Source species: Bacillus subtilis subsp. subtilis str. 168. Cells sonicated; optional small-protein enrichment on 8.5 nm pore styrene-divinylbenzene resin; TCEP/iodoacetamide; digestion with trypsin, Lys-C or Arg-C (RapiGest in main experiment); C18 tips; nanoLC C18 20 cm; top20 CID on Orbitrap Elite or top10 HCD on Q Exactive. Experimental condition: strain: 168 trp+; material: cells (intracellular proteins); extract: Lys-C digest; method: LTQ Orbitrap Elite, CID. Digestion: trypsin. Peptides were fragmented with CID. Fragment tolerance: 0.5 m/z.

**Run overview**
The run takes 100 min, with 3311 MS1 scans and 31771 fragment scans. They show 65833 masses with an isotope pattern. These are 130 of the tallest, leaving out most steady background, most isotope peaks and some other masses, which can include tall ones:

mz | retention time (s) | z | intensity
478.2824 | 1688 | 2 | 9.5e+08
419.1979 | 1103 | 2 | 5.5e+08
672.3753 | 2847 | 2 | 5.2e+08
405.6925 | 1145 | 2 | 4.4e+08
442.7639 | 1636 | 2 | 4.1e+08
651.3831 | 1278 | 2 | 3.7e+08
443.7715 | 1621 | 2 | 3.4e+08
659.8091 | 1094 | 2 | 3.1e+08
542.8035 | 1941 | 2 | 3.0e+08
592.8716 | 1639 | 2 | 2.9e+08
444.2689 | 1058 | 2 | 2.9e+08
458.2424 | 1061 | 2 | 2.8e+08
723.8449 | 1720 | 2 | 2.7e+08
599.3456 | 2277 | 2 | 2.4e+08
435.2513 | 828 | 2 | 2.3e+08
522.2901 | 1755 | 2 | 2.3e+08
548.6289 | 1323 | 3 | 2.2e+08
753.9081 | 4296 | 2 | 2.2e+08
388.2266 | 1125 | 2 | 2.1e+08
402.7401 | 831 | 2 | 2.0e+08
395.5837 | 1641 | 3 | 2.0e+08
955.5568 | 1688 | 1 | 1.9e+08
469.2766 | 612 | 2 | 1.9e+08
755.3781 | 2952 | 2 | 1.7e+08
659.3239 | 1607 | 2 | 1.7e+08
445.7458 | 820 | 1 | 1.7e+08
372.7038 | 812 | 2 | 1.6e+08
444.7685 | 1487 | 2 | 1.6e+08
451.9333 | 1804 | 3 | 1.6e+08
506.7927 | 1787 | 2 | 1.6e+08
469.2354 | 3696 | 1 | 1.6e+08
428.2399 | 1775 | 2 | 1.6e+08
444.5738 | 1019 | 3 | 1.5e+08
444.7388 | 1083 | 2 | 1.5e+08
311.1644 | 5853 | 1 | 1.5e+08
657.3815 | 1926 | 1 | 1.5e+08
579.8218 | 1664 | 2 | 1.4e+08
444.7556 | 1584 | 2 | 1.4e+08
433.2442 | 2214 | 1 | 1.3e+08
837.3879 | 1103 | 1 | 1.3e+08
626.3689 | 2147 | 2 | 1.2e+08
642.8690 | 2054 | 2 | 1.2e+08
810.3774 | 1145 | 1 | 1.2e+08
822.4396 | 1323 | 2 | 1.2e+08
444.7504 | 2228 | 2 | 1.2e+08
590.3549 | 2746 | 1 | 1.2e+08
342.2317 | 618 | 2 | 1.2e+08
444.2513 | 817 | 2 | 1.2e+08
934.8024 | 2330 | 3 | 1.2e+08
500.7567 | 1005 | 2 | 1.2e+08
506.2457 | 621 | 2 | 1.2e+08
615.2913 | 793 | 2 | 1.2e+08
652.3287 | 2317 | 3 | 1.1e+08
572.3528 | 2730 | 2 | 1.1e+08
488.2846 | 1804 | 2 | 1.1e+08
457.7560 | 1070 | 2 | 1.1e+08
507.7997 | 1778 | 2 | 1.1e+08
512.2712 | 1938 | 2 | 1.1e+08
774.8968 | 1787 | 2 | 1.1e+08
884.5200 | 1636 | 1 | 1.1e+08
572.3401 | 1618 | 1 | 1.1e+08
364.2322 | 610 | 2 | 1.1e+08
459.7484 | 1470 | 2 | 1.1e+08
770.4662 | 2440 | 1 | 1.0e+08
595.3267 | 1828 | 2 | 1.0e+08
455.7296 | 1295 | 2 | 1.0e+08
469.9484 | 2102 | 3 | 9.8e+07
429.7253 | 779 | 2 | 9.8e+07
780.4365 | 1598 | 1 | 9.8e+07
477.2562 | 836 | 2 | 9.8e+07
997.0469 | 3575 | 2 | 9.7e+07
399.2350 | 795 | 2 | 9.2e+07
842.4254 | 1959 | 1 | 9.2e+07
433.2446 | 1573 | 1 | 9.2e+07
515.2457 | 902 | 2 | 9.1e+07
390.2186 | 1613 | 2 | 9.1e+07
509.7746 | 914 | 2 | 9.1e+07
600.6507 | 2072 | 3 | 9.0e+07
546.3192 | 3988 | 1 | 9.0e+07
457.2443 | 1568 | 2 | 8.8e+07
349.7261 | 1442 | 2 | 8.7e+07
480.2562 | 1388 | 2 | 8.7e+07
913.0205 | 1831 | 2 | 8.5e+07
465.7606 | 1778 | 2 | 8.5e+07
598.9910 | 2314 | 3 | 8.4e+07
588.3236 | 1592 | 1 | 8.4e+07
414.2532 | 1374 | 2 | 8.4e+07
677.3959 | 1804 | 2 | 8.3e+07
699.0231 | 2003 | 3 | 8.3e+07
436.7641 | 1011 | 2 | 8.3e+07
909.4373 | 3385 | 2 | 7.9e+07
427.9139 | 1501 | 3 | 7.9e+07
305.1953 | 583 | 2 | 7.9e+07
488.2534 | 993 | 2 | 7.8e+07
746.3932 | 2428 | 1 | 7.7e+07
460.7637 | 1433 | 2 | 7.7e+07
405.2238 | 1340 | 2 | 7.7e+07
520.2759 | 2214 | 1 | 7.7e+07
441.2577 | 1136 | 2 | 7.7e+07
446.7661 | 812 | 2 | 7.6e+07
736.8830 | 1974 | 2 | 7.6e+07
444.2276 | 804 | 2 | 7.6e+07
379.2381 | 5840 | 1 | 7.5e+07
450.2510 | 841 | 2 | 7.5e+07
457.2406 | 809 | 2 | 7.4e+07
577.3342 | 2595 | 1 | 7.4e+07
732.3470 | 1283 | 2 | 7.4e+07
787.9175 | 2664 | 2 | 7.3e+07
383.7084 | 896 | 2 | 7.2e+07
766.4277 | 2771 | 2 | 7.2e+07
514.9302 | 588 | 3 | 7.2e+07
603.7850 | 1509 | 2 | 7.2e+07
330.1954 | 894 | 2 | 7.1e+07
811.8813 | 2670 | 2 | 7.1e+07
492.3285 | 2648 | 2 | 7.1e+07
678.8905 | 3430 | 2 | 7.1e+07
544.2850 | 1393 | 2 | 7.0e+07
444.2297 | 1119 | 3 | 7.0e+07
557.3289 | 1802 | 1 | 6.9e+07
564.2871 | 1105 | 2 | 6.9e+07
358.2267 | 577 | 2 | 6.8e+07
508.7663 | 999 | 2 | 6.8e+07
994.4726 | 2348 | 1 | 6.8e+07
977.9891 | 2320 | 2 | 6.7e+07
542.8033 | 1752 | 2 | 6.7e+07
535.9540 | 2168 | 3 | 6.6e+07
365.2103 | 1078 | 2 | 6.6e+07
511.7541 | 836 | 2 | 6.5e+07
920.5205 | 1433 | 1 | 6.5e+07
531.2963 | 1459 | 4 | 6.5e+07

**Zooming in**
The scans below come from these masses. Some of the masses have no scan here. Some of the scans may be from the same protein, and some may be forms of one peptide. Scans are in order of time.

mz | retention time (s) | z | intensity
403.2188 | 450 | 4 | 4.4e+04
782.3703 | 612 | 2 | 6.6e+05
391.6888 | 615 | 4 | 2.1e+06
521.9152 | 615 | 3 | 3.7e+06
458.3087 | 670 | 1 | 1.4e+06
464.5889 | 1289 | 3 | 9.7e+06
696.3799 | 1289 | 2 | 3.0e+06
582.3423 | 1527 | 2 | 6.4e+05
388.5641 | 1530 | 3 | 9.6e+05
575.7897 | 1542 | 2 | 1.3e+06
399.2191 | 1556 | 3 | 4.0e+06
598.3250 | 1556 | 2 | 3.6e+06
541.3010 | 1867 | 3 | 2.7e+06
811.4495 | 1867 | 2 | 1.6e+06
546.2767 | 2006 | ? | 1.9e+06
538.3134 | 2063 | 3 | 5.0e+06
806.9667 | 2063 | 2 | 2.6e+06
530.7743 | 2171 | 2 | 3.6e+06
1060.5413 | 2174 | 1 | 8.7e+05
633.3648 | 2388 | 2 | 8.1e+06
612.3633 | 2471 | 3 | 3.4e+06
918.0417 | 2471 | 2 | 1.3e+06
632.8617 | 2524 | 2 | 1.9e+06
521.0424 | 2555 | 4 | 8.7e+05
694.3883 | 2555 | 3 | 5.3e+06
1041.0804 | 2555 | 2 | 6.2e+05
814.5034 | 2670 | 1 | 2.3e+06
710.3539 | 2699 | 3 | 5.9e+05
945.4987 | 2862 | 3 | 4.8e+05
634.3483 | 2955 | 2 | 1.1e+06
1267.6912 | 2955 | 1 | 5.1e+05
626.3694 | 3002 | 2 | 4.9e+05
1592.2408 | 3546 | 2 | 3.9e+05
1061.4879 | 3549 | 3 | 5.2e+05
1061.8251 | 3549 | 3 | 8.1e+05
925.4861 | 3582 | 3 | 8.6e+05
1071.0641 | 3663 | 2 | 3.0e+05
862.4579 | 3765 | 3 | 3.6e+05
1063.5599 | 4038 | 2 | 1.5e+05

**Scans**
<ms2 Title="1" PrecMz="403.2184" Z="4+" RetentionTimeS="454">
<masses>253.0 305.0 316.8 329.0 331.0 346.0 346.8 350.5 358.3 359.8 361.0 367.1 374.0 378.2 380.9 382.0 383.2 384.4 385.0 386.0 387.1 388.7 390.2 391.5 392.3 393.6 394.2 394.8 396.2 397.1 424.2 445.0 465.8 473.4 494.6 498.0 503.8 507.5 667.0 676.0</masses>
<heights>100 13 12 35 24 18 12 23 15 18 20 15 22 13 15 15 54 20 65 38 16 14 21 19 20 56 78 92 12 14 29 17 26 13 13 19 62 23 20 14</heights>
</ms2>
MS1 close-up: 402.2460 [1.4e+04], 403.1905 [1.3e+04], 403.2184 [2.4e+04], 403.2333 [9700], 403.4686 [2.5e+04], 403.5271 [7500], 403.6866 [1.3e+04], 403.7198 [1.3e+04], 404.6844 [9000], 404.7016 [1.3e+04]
Top hit: QFKDIN(+0.98)VFIDELK, probability 0.45; or Q(+0.98)FKDINVFIDELK, probability 0.35
Source protein: Transcriptional repressor NrdR (nrdR, Q45549), if the peptide is right
Peak assignments (first sequence):
* 383.2 = y6^2
* 676.0 = b11^2
* 316.8 = b5^2

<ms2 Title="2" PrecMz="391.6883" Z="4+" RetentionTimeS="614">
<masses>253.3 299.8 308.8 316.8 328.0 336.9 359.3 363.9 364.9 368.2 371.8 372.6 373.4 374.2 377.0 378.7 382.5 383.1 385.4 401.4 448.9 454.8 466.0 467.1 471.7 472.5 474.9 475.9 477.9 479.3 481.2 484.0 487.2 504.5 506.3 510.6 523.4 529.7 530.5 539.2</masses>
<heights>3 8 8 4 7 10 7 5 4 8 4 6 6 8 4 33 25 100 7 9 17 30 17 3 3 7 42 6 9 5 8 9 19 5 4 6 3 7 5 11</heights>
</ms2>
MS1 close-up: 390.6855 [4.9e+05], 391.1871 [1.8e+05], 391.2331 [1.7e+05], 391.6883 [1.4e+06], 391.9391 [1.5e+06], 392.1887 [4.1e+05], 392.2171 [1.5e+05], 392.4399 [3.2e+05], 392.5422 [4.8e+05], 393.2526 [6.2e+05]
Top hit: DSREQFEMRTHK, probability 0.98
Source protein: Small ribosomal subunit protein uS10 (rpsJ, P21471)
Peak assignments:
* 474.9 = y7^2
* 454.8 = y10^3
* 382.5 = b6^2
* 539.2 = y8^2
* 336.9 = y5^2
* 401.4 = y6^2
* 368.2 = y3-17
* 385.4 = y3
* 359.3 = b3

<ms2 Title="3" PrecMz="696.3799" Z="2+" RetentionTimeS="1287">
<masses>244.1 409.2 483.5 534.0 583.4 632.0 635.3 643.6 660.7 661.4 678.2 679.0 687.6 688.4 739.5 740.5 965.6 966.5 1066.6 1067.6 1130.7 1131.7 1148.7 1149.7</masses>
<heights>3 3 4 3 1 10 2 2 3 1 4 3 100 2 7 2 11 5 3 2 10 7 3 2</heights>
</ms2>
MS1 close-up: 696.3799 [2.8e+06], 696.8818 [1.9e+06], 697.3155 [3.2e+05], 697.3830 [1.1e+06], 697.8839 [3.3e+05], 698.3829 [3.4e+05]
Top hit: EPVTPEPRIEPK, probability 0.99
Source protein: Flagellar motor switch phosphatase FliY (fliY, P24073)
Peak assignments:
* 687.6 = precursor-18^2
* 965.6 = y8
* 632.0 = y11^2
* 1130.7 = b10-18
* 739.5 = y6
* 966.5 = y8 iso1
* 483.5 = y8^2
* 534.0 = y9^2
* 244.1 = y2
* 1066.6 = y9
* 409.2 = b4-18
* 740.5 = y6 iso1
* 635.3 = b6-18
* 1067.6 = y9 iso1

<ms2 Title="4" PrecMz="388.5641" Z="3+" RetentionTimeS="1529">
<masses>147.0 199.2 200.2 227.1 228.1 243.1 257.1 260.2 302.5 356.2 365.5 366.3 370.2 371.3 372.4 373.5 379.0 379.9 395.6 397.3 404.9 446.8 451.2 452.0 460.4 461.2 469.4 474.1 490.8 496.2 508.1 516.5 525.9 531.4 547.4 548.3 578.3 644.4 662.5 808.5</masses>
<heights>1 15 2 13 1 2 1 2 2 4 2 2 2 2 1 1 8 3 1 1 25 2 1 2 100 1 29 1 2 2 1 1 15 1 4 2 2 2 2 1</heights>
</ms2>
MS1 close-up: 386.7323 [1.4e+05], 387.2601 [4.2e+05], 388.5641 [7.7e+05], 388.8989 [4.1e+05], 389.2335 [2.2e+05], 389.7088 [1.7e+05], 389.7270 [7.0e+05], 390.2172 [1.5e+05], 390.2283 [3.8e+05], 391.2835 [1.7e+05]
Top hit: LLEPSQVHLK, probability 0.99
Source protein: Uncharacterized protein YvyC (yvyC, P39737)
Peak assignments:
* 460.4 = y8-18^2
* 469.4 = y8^2
* 404.9 = y7^2
* 525.9 = y9^2
* 199.2 = a2 or y3^2
* 227.1 = b2
* 260.2 = y2
* 496.2 = y4

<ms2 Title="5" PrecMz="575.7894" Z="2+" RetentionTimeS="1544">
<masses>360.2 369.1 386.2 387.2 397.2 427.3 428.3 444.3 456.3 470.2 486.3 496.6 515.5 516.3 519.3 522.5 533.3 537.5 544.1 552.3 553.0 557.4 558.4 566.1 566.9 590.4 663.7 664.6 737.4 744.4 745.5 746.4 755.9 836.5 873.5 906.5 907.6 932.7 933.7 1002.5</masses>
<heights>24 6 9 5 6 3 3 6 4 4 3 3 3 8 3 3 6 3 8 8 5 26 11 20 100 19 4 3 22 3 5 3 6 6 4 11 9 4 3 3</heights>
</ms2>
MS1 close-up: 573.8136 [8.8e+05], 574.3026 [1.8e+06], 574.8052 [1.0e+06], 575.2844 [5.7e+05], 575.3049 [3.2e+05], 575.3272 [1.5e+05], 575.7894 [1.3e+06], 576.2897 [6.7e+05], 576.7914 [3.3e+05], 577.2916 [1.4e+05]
Top hit: QGEVFGSGEIK, probability 0.90
Source protein: Uncharacterized ABC transporter ATP-binding protein YlmA (ylmA, O31723)
Peak assignments:
* 566.9 = precursor-18^2
* 360.2 = y7-18^2
* 737.4 = y7
* 590.4 = y6
* 386.2 = a4
* 544.1 = b5-17
* 516.3 = y5-17
* 397.2 = b4-17
* 836.5 = y8
* 745.5 = b8-17
* 873.5 = b9-18
* 744.4 = b8-18
* 746.4 = b8-17 iso1

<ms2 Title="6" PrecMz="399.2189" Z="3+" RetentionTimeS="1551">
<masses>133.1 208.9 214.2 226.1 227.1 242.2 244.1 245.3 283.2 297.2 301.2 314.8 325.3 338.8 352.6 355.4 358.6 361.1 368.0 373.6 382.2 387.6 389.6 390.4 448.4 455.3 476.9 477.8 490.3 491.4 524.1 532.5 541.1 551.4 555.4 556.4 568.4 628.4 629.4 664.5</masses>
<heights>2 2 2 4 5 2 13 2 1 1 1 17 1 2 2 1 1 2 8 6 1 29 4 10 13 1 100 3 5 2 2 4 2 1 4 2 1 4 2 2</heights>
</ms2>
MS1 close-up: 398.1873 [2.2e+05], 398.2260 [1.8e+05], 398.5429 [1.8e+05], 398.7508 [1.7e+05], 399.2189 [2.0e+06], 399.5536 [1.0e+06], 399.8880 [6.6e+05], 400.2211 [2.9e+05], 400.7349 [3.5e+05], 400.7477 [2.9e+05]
Top hit: DQGPGIPDIRK, probability 0.99
Source protein: Serine/threonine-protein kinase RsbT (rsbT, P42411)
Peak assignments:
* 476.9 = y9^2
* 314.8 = y5^2
* 244.1 = b2
* 448.4 = y8^2
* 227.1 = b2-17
* 226.1 = b2-18
* 628.4 = y5
* 208.9 = y3^2
* 629.4 = y5 iso1

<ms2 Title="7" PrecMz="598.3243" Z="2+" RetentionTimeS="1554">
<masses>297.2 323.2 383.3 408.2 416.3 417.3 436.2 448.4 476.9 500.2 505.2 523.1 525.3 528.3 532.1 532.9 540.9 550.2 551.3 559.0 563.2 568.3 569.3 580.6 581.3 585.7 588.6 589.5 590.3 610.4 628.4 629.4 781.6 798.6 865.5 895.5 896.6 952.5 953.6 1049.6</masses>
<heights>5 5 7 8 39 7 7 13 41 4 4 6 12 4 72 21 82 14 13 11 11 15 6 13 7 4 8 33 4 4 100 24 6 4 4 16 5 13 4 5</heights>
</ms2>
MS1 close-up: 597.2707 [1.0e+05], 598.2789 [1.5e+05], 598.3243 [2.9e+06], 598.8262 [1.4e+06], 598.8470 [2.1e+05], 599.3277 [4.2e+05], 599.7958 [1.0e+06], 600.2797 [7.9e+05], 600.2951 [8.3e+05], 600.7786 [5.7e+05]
The same neutral mass as scan 6, in a different charge state and at about the same time. Shared peaks include scan 6's y5, y8^2 and y9^2.
Top hit: DQGPGIPDIRK, probability 0.99
Source protein: Serine/threonine-protein kinase RsbT (rsbT, P42411)
Peak assignments:
* 628.4 = y5
* 540.9 = y10^2
* 476.9 = y9^2
* 416.3 = y3
* 589.5 = precursor-18^2
* 629.4 = y5 iso1
* 895.5 = y8
* 568.3 = b6
* 550.2 = b6-18
* 448.4 = y8^2
* 952.5 = y9
* 525.3 = b10^2
* 417.3 = y3 iso1
* 781.6 = y7-17
* 569.3 = b6 iso1
* 896.6 = y8 iso1
* 1049.6 = b10
* 610.4 = y5-18
* 798.6 = y7
* 865.5 = a9
* 953.6 = y9 iso1

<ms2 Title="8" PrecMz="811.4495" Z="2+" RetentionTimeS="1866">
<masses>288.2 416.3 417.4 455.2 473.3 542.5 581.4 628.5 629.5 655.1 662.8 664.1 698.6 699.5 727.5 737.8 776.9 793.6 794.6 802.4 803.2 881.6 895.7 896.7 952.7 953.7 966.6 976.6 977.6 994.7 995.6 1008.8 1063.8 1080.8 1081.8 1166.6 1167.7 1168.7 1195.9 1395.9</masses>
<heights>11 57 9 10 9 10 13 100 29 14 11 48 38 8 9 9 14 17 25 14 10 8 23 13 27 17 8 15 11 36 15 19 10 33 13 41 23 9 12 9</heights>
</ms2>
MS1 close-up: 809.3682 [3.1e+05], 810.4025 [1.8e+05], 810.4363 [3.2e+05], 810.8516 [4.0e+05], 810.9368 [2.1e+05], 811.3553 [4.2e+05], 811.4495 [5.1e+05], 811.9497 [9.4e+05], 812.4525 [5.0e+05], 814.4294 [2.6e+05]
Relative to scan 7, the neutral mass is about 426.25 Da heavier. The peaks in common include scan 7's y3, y5, y8 and y9. Shifted by that mass: scan 7's b6 to 994.7 (b10 here).
Top hit: IIAEDQGPGIPDIRK, probability 0.99
Source protein: Serine/threonine-protein kinase RsbT (rsbT, P42411)
Peak assignments:
* 628.5 = y5
* 416.3 = y3
* 698.6 = y13^2
* 994.7 = b10
* 1080.8 = y10
* 629.5 = y5 iso1
* 952.7 = y9
* 895.7 = y8
* 953.7 = y9 iso1
* 976.6 = b10-18
* 995.6 = b10 iso1
* 802.4 = precursor-18^2
* 1081.8 = y10 iso1
* 896.7 = y8 iso1
* 1195.9 = y11
* 542.5 = b5
* 417.4 = y3 iso1
* 1395.9 = y13
* 727.5 = b7
* 966.6 = a10
* 881.6 = b9

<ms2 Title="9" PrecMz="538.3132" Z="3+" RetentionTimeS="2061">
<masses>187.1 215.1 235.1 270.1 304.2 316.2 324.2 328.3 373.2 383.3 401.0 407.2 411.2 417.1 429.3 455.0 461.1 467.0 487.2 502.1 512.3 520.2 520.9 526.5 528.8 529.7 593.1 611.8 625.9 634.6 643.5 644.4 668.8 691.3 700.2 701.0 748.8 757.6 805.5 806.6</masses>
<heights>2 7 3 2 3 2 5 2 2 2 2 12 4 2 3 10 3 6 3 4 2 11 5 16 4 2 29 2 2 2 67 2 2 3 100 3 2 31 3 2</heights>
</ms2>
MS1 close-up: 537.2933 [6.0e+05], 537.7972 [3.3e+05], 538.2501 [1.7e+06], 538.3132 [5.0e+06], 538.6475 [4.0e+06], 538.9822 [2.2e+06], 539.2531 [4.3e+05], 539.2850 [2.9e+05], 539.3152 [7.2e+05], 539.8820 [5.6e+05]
Top hit: VDITTPSVTVIPRSK, probability 0.90
Source protein: Flagellar motor switch phosphatase FliY (fliY, P24073)
Peak assignments:
* 700.2 = y13^2
* 643.5 = y12^2
* 757.6 = y14^2
* 593.1 = y11^2
* 407.2 = b8^2
* 215.1 = b2
* 411.2 = b4-18
* 487.2 = y4
* 429.3 = b4
* 512.3 = b5-18
* 328.3 = b3

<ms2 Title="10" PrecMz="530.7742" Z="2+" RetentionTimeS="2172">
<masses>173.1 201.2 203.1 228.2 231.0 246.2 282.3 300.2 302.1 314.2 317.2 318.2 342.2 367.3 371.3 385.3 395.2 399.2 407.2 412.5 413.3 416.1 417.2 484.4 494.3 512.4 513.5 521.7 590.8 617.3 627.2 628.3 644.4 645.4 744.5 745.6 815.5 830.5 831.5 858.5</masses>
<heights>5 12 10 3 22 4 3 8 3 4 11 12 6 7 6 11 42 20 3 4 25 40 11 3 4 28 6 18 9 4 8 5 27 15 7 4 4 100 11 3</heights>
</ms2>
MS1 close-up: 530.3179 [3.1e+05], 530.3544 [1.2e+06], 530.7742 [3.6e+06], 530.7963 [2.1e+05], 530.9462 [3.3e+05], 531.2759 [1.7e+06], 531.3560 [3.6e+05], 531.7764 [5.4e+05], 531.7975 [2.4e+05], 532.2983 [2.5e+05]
Top hit: TEWDIVAAR, probability 0.99
Source protein: Serine/threonine-protein kinase RsbT (rsbT, P42411)
Peak assignments:
* 830.5 = y7
* 416.1 = y4 or y7^2
* 512.4 = y5-17
* 644.4 = y6
* 231.0 = b2
* 399.2 = b3-18 or y4-17
* 521.7 = precursor-18^2
* 645.4 = b5
* 317.2 = y3
* 417.2 = b3
* 831.5 = y7 iso1
* 203.1 = a2
* 627.2 = b5-18
* 300.2 = y3-17
* 744.5 = b6
* 513.5 = y5-17 iso1
* 745.6 = b6 iso1
* 246.2 = y2
* 617.3 = a5
* 815.5 = b7
* 858.5 = a8
* 228.2 = y2-18

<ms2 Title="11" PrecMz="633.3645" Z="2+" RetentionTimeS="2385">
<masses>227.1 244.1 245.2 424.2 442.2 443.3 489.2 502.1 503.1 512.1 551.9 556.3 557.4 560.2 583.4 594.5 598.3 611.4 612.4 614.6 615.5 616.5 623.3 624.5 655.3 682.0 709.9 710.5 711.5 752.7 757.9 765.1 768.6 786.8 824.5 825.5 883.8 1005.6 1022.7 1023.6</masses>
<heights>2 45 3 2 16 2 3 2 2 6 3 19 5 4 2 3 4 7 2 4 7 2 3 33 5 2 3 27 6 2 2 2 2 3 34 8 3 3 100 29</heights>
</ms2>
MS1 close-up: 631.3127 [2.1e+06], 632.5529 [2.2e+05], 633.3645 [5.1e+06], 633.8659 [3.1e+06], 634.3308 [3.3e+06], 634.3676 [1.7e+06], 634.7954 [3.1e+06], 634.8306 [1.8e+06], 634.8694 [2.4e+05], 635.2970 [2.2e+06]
Top hit: RLIDIVNPTPQ, probability 0.99
Source protein: Small ribosomal subunit protein uS10 (rpsJ, P21471)
Peak assignments:
* 1022.7 = b9
* 244.1 = y2
* 824.5 = b7
* 624.5 = precursor-18^2
* 1023.6 = b9 iso1
* 710.5 = b6
* 556.3 = y5
* 442.2 = y4
* 825.5 = b7 iso1
* 611.4 = b5
* 711.5 = b6 iso1
* 557.4 = y5 iso1
* 655.3 = y6
* 594.5 = b5-17
* 1005.6 = b9-17
* 424.2 = y4-18
* 768.6 = y7
* 612.4 = b5 iso1
* 227.1 = y2-17
* 443.3 = y4 iso1

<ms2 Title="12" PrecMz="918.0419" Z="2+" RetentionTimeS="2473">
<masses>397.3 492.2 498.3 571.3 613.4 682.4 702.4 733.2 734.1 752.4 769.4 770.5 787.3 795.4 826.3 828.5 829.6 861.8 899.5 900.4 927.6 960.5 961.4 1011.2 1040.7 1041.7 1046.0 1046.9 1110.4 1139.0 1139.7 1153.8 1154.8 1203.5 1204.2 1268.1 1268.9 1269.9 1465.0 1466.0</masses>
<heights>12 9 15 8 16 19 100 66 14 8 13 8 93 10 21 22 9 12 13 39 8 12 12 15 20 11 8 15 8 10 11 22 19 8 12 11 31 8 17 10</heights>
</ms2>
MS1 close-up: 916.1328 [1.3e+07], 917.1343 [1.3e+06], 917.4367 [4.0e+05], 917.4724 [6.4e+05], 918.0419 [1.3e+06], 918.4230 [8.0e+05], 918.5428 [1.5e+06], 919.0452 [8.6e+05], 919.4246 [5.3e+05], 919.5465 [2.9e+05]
Top hit: LAGEPVDILVNQRIVAK, probability 0.99
Source protein: Flagellar motor switch phosphatase FliY (fliY, P24073)
Peak assignments:
* 733.2 = y13^2
* 1268.9 = y11
* 1153.8 = y10
* 828.5 = y7
* 826.3 = y15^2
* 1040.7 = y9
* 682.4 = b7
* 1154.8 = y10 iso1
* 1465.0 = y13
* 861.8 = y16^2
* 1041.7 = y9 iso1
* 795.4 = b8
* 1466.0 = y13 iso1
* 829.6 = y7 iso1
* 927.6 = y8
* 1269.9 = y11 iso1

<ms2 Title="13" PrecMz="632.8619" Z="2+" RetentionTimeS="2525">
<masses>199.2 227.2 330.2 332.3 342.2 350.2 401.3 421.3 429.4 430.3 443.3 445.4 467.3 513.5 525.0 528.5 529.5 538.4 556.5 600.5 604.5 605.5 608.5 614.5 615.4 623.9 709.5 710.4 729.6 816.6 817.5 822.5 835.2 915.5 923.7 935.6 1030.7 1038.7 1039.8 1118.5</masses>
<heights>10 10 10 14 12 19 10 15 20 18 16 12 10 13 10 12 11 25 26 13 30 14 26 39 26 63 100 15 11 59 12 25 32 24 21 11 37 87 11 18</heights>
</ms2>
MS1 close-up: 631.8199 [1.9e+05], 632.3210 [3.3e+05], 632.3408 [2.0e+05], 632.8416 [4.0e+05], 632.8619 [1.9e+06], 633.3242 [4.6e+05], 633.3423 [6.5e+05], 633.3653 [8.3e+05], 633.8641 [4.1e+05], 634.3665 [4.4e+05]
Top hit: LLDTITYIANK, probability 0.99
Source protein: Uncharacterized ABC transporter ATP-binding protein YlmA (ylmA, O31723)
Peak assignments:
* 709.5 = y6
* 1038.7 = y9
* 623.9 = precursor-18^2
* 608.5 = y5
* 556.5 = b5
* 822.5 = y7
* 538.4 = b5-18
* 915.5 = b8-18
* 923.7 = y8
* 443.3 = b4
* 710.4 = y6 iso1
* 332.3 = y3
* 528.5 = a5
* 342.2 = b3
* 445.4 = y4
* 1039.8 = y9 iso1
* 227.2 = b2
* 199.2 = a2

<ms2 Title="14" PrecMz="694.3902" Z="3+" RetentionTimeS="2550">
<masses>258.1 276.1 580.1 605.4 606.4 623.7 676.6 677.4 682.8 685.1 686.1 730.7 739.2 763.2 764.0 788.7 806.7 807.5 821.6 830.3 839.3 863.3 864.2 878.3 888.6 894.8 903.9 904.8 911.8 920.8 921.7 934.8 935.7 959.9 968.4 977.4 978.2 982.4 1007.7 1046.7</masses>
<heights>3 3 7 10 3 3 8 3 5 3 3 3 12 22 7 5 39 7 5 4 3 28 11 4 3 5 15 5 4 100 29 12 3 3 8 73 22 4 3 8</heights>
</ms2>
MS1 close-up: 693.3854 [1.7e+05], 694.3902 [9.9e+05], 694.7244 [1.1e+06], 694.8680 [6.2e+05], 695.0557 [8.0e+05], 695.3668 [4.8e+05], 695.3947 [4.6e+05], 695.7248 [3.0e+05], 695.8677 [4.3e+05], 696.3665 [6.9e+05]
Top hit: KIDISPPRVELLDVTEEK, probability 0.99
Source protein: Flagellar motor switch phosphatase FliY (fliY, P24073)
Peak assignments:
* 920.8 = y16^2
* 977.4 = y17^2
* 806.7 = y14^2
* 863.3 = y15^2
* 763.2 = y13^2
* 903.9 = b16^2
* 739.2 = b13^2
* 605.4 = y5
* 968.4 = b17^2 or y17-18^2
* 788.7 = b14^2
* 839.3 = b15^2
* 258.1 = y2-18
* 276.1 = y2
* 606.4 = y5 iso1

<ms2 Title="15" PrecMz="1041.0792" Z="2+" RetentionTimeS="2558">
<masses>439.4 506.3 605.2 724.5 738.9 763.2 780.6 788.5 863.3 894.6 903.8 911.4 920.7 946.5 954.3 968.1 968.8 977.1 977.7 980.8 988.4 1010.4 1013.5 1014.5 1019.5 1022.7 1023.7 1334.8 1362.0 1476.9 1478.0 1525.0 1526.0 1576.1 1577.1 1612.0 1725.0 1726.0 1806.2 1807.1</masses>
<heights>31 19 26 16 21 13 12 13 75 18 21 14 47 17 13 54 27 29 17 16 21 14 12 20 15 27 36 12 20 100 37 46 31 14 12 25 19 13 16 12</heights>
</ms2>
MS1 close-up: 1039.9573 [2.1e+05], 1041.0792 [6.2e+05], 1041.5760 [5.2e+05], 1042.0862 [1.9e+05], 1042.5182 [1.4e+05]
The same neutral mass as scan 14, in a different charge state and at about the same time. The peaks in common include that scan's b13^2, b14^2, b16^2, y5, y13^2, y15^2, y16^2 and y17^2.
Top hit: KIDISPPRVELLDVTEEK, probability 0.99
Source protein: Flagellar motor switch phosphatase FliY (fliY, P24073)
Peak assignments:
* 1476.9 = b13
* 863.3 = y15^2
* 968.1 = b17^2 or y17-18^2
* 920.7 = y16^2
* 1525.0 = y13
* 1478.0 = b13 iso1
* 1526.0 = y13 iso1
* 977.1 = y17^2
* 605.2 = y5
* 1612.0 = y14
* 903.8 = b16^2
* 738.9 = b13^2
* 1362.0 = b12
* 506.3 = y4
* 1725.0 = y15
* 946.5 = y8
* 1806.2 = b16
* 1576.1 = b14
* 763.2 = y13^2
* 788.5 = b14^2
* 1726.0 = y15 iso1
* 1577.1 = b14 iso1
* 1807.1 = b16 iso1

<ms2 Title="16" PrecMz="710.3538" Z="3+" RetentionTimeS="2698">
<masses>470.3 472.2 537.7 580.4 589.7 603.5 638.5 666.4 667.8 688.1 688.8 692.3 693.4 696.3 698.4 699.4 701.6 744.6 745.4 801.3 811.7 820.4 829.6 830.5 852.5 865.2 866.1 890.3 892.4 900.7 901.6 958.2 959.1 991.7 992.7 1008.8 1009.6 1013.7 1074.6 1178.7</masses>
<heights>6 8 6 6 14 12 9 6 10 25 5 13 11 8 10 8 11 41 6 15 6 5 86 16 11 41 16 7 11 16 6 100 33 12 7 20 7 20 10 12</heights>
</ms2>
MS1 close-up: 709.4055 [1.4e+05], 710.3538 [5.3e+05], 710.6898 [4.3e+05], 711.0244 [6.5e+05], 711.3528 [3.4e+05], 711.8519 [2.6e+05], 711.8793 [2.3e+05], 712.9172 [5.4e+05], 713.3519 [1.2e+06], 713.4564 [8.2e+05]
Top hit: LTDAAGILVC(+57.02)DFHNC(+57.02)VPVK, probability 0.99
Source protein: Probable murein peptide carboxypeptidase (ykfA, O34851)
Peak assignments:
* 958.2 = y17^2
* 829.6 = y14^2
* 744.6 = y12^2
* 865.2 = y15^2
* 688.1 = y11^2
* 1008.8 = y18^2
* 900.7 = y16^2
* 801.3 = y13^2
* 698.4 = y6-18 or b13-18^2
* 638.5 = y10^2
* 472.2 = b5
* 820.4 = y14-18^2

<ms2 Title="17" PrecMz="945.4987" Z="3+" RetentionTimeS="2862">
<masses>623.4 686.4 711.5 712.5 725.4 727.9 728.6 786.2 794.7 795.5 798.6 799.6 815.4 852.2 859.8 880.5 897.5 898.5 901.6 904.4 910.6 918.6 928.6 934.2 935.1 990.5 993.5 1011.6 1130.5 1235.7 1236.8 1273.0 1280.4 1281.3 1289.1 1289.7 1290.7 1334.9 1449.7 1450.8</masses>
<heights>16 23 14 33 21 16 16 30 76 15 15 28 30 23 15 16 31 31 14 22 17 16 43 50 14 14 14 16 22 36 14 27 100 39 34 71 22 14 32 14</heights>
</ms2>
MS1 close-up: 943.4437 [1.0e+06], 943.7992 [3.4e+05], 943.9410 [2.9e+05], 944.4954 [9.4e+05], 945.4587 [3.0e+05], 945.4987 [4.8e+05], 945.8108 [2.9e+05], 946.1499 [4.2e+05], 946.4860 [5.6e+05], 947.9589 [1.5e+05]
Top hit: not identified

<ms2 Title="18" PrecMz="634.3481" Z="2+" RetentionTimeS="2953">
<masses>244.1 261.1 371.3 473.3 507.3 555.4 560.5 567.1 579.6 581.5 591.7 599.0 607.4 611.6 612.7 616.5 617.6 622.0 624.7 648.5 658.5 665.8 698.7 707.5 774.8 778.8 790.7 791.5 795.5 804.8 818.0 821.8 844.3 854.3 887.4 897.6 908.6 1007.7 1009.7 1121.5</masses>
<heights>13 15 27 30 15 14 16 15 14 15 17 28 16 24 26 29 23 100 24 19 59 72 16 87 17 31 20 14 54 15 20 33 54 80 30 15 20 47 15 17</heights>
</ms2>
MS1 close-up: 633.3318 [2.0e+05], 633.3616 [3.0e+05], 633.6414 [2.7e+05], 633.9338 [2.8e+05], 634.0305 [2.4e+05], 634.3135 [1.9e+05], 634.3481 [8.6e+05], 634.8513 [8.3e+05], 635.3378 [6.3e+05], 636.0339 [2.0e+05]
Relative to scan 12, the neutral mass is about 567.39 Da lighter. Recurring here: that scan's b8. Shifted by that mass: scan 12's y7 to 261.1 (y2 here), y9 to 473.3 (y4 here), y13 to 897.6 (y8 here).
Top hit: LAGEPVDILVNQ, probability 0.99
Source protein: Flagellar motor switch phosphatase FliY (fliY, P24073)
Peak assignments:
* 795.5 = b8
* 1007.7 = b10
* 473.3 = y4
* 371.3 = b4
* 908.6 = b9
* 897.6 = y8
* 261.1 = y2
* 244.1 = y2-17

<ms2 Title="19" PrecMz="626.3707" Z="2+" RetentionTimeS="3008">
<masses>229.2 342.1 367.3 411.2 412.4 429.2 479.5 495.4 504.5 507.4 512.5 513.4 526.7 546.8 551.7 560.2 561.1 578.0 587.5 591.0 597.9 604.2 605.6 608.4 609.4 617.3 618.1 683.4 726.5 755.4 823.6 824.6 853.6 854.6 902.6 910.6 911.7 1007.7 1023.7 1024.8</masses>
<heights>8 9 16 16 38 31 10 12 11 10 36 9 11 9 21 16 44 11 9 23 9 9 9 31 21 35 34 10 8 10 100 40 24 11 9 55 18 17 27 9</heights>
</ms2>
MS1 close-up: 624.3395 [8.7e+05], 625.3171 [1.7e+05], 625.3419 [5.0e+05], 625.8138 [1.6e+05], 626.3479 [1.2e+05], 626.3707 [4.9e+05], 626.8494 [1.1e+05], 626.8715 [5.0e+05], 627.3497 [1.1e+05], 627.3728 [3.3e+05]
Top hit: IDISPPRVELL, probability 0.99
Source protein: Flagellar motor switch phosphatase FliY (fliY, P24073)
Peak assignments:
* 823.6 = y7
* 910.6 = y8
* 561.1 = b10^2 or y10-18^2
* 824.6 = y7 iso1
* 412.4 = y7^2
* 512.5 = y9^2
* 617.3 = precursor-18^2
* 429.2 = b4
* 1023.7 = y9
* 911.7 = y8 iso1
* 1007.7 = b9
* 1024.8 = y9 iso1
* 229.2 = b2
* 726.5 = y6

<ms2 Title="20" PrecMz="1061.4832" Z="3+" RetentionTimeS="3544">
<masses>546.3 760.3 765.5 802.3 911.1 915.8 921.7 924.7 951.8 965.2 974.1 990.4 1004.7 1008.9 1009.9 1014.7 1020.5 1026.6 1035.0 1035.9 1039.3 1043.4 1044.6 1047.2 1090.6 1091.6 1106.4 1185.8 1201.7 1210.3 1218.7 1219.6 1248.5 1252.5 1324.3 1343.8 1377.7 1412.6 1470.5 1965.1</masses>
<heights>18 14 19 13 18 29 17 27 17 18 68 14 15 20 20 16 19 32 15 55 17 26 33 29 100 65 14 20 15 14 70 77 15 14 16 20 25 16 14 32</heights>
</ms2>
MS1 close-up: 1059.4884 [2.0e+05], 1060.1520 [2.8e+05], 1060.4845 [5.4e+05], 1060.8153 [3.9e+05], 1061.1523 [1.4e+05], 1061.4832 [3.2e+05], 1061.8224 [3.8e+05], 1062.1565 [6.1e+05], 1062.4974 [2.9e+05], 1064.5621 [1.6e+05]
Top hit: DLISSLMNSESAEEEETVQPEVTYEQPK, probability 0.60
Source protein: Flagellar motor switch phosphatase FliY (fliY, P24073), if the peptide is right
Peak assignments:
* 1090.6 = y9 or b10
* 1218.7 = y10
* 974.1 = b18-18^2
* 1965.1 = b18
* 1047.2 = y18^2 or b19^2
* 924.7 = b17-18^2
* 1377.7 = b13 or y24^2
* 765.5 = y6
* 1201.7 = y10-17
* 1248.5 = b12
* 760.3 = b7
* 1470.5 = b26^2

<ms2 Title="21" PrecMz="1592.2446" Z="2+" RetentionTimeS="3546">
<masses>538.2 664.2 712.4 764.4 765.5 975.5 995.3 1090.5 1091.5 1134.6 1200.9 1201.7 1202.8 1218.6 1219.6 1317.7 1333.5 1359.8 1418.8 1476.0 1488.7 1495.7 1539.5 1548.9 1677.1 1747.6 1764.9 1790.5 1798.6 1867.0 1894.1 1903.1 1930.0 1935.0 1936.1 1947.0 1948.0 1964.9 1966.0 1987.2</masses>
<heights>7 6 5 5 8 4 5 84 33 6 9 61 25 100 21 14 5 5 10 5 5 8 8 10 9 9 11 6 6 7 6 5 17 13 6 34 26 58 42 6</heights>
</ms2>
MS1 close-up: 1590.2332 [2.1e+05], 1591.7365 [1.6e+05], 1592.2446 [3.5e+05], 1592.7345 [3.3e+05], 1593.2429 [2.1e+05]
Top hit: DLISSLMNSESAEEEETVQPEVTYEQPK isolated at M+1, probability 0.90
Source protein: Flagellar motor switch phosphatase FliY (fliY, P24073)
Peak assignments:
* 1218.6 = y10
* 1090.5 = b10 or y9
* 1964.9 = b18
* 1966.0 = b18 iso1
* 1947.0 = b18-18
* 1948.0 = b18-18 iso1
* 1219.6 = y10 iso1
* 1317.7 = y11
* 1935.0 = y16
* 1764.9 = b16
* 1418.8 = y12
* 765.5 = y6
* 1936.1 = y16 iso1
* 1359.8 = b13-18
* 1488.7 = b14-18
* 975.5 = y8-18

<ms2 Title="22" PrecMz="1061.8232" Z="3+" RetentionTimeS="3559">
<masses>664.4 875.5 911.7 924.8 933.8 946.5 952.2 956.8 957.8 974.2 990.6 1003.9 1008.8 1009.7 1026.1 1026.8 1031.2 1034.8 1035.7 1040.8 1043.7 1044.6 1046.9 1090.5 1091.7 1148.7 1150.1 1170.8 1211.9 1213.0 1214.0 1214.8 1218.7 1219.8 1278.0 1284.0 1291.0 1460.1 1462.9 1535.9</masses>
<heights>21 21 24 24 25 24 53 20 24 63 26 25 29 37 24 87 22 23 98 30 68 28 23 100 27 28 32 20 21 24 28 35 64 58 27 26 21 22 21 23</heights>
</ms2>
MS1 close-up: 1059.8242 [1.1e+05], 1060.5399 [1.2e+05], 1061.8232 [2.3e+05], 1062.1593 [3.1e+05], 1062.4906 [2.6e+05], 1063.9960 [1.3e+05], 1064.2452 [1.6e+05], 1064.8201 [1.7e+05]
Top hit: DLISSLMNSESAEEEETVQPEVTYEQPK isolated at M+1, probability 0.45; or DLISSLMN(+0.98)SESAEEEETVQPEVTYEQPK, probability 0.10
Source protein: Flagellar motor switch phosphatase FliY (fliY, P24073), if the peptide is right
Peak assignments (first sequence):
* 1090.5 = y9 or b10
* 1218.7 = y10
* 974.2 = b18-18^2
* 1219.8 = y10 iso1
* 1278.0 = y22^2
* 1003.9 = y17^2
* 933.8 = b17^2
* 1046.9 = y18^2 or b19^2
* 664.4 = y5
* 1211.9 = y21^2

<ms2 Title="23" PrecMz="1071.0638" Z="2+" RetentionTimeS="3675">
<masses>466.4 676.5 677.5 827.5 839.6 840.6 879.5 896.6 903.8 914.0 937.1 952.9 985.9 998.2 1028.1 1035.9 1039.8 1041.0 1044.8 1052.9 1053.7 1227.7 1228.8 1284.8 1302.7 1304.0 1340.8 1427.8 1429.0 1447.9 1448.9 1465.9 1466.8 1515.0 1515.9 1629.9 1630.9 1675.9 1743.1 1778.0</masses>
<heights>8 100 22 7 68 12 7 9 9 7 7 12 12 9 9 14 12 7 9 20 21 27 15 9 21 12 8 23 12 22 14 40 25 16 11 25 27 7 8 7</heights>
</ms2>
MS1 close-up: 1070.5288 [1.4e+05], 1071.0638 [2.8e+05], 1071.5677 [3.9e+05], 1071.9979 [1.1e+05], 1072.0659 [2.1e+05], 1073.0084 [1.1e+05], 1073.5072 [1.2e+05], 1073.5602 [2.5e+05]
Top hit: VGELIDSSIM(+15.99)QLYPLTFAK, probability 0.99
Source protein: Flagellar motor switch phosphatase FliY (fliY, P24073)
Peak assignments:
* 676.5 = y6
* 839.6 = y7
* 1465.9 = b13
* 1227.7 = y10
* 1630.9 = y14 iso1
* 1466.8 = b13 iso1
* 1629.9 = y14
* 1427.8 = y12
* 677.5 = y6 iso1
* 1447.9 = b13-18
* 1302.7 = b12
* 1515.0 = y13
* 1228.8 = y10 iso1
* 1448.9 = b13-18 iso1
* 1429.0 = y12 iso1
* 840.6 = y7 iso1
* 1515.9 = y13 iso1
* 896.6 = b9-18
* 1284.8 = b12-18
* 1340.8 = y11
* 1743.1 = y15
* 466.4 = y4
* 1675.9 = b15

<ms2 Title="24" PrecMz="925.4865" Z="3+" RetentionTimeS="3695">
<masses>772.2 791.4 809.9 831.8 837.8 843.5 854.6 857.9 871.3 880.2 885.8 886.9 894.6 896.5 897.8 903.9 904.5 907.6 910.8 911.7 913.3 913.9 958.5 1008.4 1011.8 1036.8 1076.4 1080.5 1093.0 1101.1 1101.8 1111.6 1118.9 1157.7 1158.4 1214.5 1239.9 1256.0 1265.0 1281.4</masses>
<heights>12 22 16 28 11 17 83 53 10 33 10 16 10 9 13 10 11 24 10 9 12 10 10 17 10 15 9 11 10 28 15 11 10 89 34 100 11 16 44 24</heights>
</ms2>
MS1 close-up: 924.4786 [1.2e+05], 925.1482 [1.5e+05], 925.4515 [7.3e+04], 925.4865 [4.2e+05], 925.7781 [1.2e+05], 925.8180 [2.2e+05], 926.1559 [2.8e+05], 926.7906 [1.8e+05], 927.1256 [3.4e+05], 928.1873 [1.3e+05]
Top hit: no peptide assigned

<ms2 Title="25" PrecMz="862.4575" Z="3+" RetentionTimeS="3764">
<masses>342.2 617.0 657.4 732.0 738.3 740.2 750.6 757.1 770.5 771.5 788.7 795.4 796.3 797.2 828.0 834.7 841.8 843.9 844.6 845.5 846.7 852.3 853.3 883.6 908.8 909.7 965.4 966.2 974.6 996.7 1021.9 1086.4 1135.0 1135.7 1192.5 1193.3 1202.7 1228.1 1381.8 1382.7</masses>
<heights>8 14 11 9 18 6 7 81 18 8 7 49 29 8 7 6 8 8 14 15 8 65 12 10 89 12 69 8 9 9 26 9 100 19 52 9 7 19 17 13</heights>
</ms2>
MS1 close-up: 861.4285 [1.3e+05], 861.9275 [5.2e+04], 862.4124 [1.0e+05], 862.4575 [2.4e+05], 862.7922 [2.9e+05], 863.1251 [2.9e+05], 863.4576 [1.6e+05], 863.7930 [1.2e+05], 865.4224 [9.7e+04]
Top hit: MADPELLILDEPVTGLDFIAREK, probability 0.90
Source protein: Uncharacterized ABC transporter ATP-binding protein YlmA (ylmA, O31723)
Peak assignments:
* 1135.0 = y20^2
* 908.8 = y16^2
* 757.1 = y20^3
* 965.4 = y17^2
* 852.3 = y15^2
* 1192.5 = y21^2
* 795.4 = y14^2 or y21^3
* 1021.9 = y18^2
* 1228.1 = y22^2
* 770.5 = b7
* 738.3 = y13^2
* 845.5 = b16-18^2
* 657.4 = b6
* 883.6 = b8
* 996.7 = b9
* 974.6 = y8-17
* 1086.4 = y19^2
* 771.5 = b7 iso1

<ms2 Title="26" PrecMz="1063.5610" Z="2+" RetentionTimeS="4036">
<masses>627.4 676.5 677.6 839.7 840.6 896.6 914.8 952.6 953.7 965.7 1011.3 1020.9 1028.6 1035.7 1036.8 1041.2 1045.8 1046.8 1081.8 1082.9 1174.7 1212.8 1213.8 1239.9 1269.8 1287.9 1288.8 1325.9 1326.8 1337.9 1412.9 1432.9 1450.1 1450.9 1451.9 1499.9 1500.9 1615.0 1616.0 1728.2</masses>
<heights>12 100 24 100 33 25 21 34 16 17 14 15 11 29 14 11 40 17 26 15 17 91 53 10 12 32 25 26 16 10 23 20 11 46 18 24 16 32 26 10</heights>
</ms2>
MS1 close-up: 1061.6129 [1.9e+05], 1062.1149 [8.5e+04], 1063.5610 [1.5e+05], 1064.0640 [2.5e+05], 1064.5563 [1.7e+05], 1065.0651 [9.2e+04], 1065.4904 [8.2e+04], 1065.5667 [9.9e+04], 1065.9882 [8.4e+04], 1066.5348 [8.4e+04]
Compared with scan 23, the neutral mass is about 15.01 Da lighter. Shared peaks include that scan's y6 and y7. Shifted by that mass: that scan's b12 to 1287.9, b13 to 1450.9, y10 to 1212.8, y11 to 1325.9, y12 to 1412.9.
Top hit: VGELIDSSIMQ(+0.98)LYPLTFAK, probability 0.99
Source protein: Flagellar motor switch phosphatase FliY (fliY, P24073)
Peak assignments:
* 839.7 = y7
* 676.5 = y6
* 1212.8 = y10
* 1213.8 = y10 iso1
* 1450.9 = b13
* 1045.8 = b10
* 952.6 = y8
* 840.6 = y7 iso1
* 1287.9 = b12
* 1615.0 = y14
* 1081.8 = y9
* 1325.9 = y11
* 1616.0 = y14 iso1
* 1288.8 = b12 iso1
* 896.6 = b9-18
* 1499.9 = y13
* 677.6 = y6 iso1
* 1412.9 = y12
* 914.8 = b9
* 1432.9 = b13-18
* 1451.9 = b13 iso1
* 1046.8 = b10 iso1
* 1174.7 = b11
* 1500.9 = y13 iso1
* 1326.8 = y11 iso1
* 953.7 = y8 iso1
* 1082.9 = y9 iso1
* 627.4 = b6
* 1269.8 = b12-18
* 1728.2 = y15

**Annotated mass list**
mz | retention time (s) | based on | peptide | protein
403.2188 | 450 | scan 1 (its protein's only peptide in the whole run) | QFKDIN(+0.98)VFIDELK (only a guess) | nrdR, if the peptide is right (rests on one peptide)
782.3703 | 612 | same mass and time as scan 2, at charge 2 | DSREQFEMRTHK | rpsJ
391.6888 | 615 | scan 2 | DSREQFEMRTHK | rpsJ
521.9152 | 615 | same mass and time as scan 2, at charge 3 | DSREQFEMRTHK | rpsJ
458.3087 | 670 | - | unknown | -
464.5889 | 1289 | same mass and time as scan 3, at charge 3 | EPVTPEPRIEPK | fliY
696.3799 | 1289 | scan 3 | EPVTPEPRIEPK | fliY
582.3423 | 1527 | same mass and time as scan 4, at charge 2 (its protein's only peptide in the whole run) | LLEPSQVHLK | yvyC (rests on one peptide)
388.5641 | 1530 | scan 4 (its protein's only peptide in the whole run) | LLEPSQVHLK | yvyC (rests on one peptide)
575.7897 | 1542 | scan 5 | QGEVFGSGEIK | ylmA
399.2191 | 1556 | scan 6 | DQGPGIPDIRK | rsbT
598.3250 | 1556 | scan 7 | DQGPGIPDIRK | rsbT
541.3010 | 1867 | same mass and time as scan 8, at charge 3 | IIAEDQGPGIPDIRK | rsbT
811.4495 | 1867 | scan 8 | IIAEDQGPGIPDIRK | rsbT
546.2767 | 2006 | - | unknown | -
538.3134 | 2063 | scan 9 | VDITTPSVTVIPRSK | fliY
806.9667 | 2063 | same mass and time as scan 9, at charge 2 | VDITTPSVTVIPRSK | fliY
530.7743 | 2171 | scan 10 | TEWDIVAAR | rsbT
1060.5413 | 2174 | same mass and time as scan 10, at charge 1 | TEWDIVAAR | rsbT
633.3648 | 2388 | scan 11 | RLIDIVNPTPQ | rpsJ
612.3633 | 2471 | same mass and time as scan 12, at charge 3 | LAGEPVDILVNQRIVAK | fliY
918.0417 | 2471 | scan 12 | LAGEPVDILVNQRIVAK | fliY
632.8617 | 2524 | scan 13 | LLDTITYIANK | ylmA
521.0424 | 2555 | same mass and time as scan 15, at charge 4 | KIDISPPRVELLDVTEEK | fliY
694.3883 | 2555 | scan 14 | KIDISPPRVELLDVTEEK | fliY
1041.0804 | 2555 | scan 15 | KIDISPPRVELLDVTEEK | fliY
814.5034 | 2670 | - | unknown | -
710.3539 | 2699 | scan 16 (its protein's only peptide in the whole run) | LTDAAGILVC(+57.02)DFHNC(+57.02)VPVK | ykfA (rests on one peptide)
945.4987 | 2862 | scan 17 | unknown | -
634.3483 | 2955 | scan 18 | LAGEPVDILVNQ | fliY
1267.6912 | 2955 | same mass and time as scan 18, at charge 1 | LAGEPVDILVNQ | fliY
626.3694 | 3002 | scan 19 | IDISPPRVELL | fliY
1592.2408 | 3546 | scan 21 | DLISSLMNSESAEEEETVQPEVTYEQPK isolated at M+1 | fliY
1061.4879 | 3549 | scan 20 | DLISSLMNSESAEEEETVQPEVTYEQPK (uncertain) | fliY, if the peptide is right
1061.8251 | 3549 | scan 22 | DLISSLMNSESAEEEETVQPEVTYEQPK isolated at M+1 (only a guess) | fliY, if the peptide is right
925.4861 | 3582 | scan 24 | unknown | -
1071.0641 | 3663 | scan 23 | VGELIDSSIM(+15.99)QLYPLTFAK | fliY
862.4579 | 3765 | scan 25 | MADPELLILDEPVTGLDFIAREK | ylmA
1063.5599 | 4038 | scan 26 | VGELIDSSIMQ(+0.98)LYPLTFAK | fliY

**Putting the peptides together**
- Scans 2 and 11: 2 peptides of Small ribosomal subunit protein uS10 (rpsJ, P21471). These scans cover residues 60-82 of its 102 residues.
- Scans 3, 9, 12, 14, 15, 18, 19, 21, 23 and 26: 8 peptides of Flagellar motor switch phosphatase FliY (fliY, P24073). These scans cover residues 64-78, 160-177, 197-255 and 334-350 of its 378 residues. Scans 20 and 22 may belong here too.
- Scans 5, 13 and 25: 3 peptides of Uncharacterized ABC transporter ATP-binding protein YlmA (ylmA, O31723). These scans cover residues 157-190 and 218-228 of its 264 residues.
- Scans 6, 7, 8 and 10: 3 peptides of Serine/threonine-protein kinase RsbT (rsbT, P42411). These scans cover residues 11-19 and 74-88 of its 133 residues.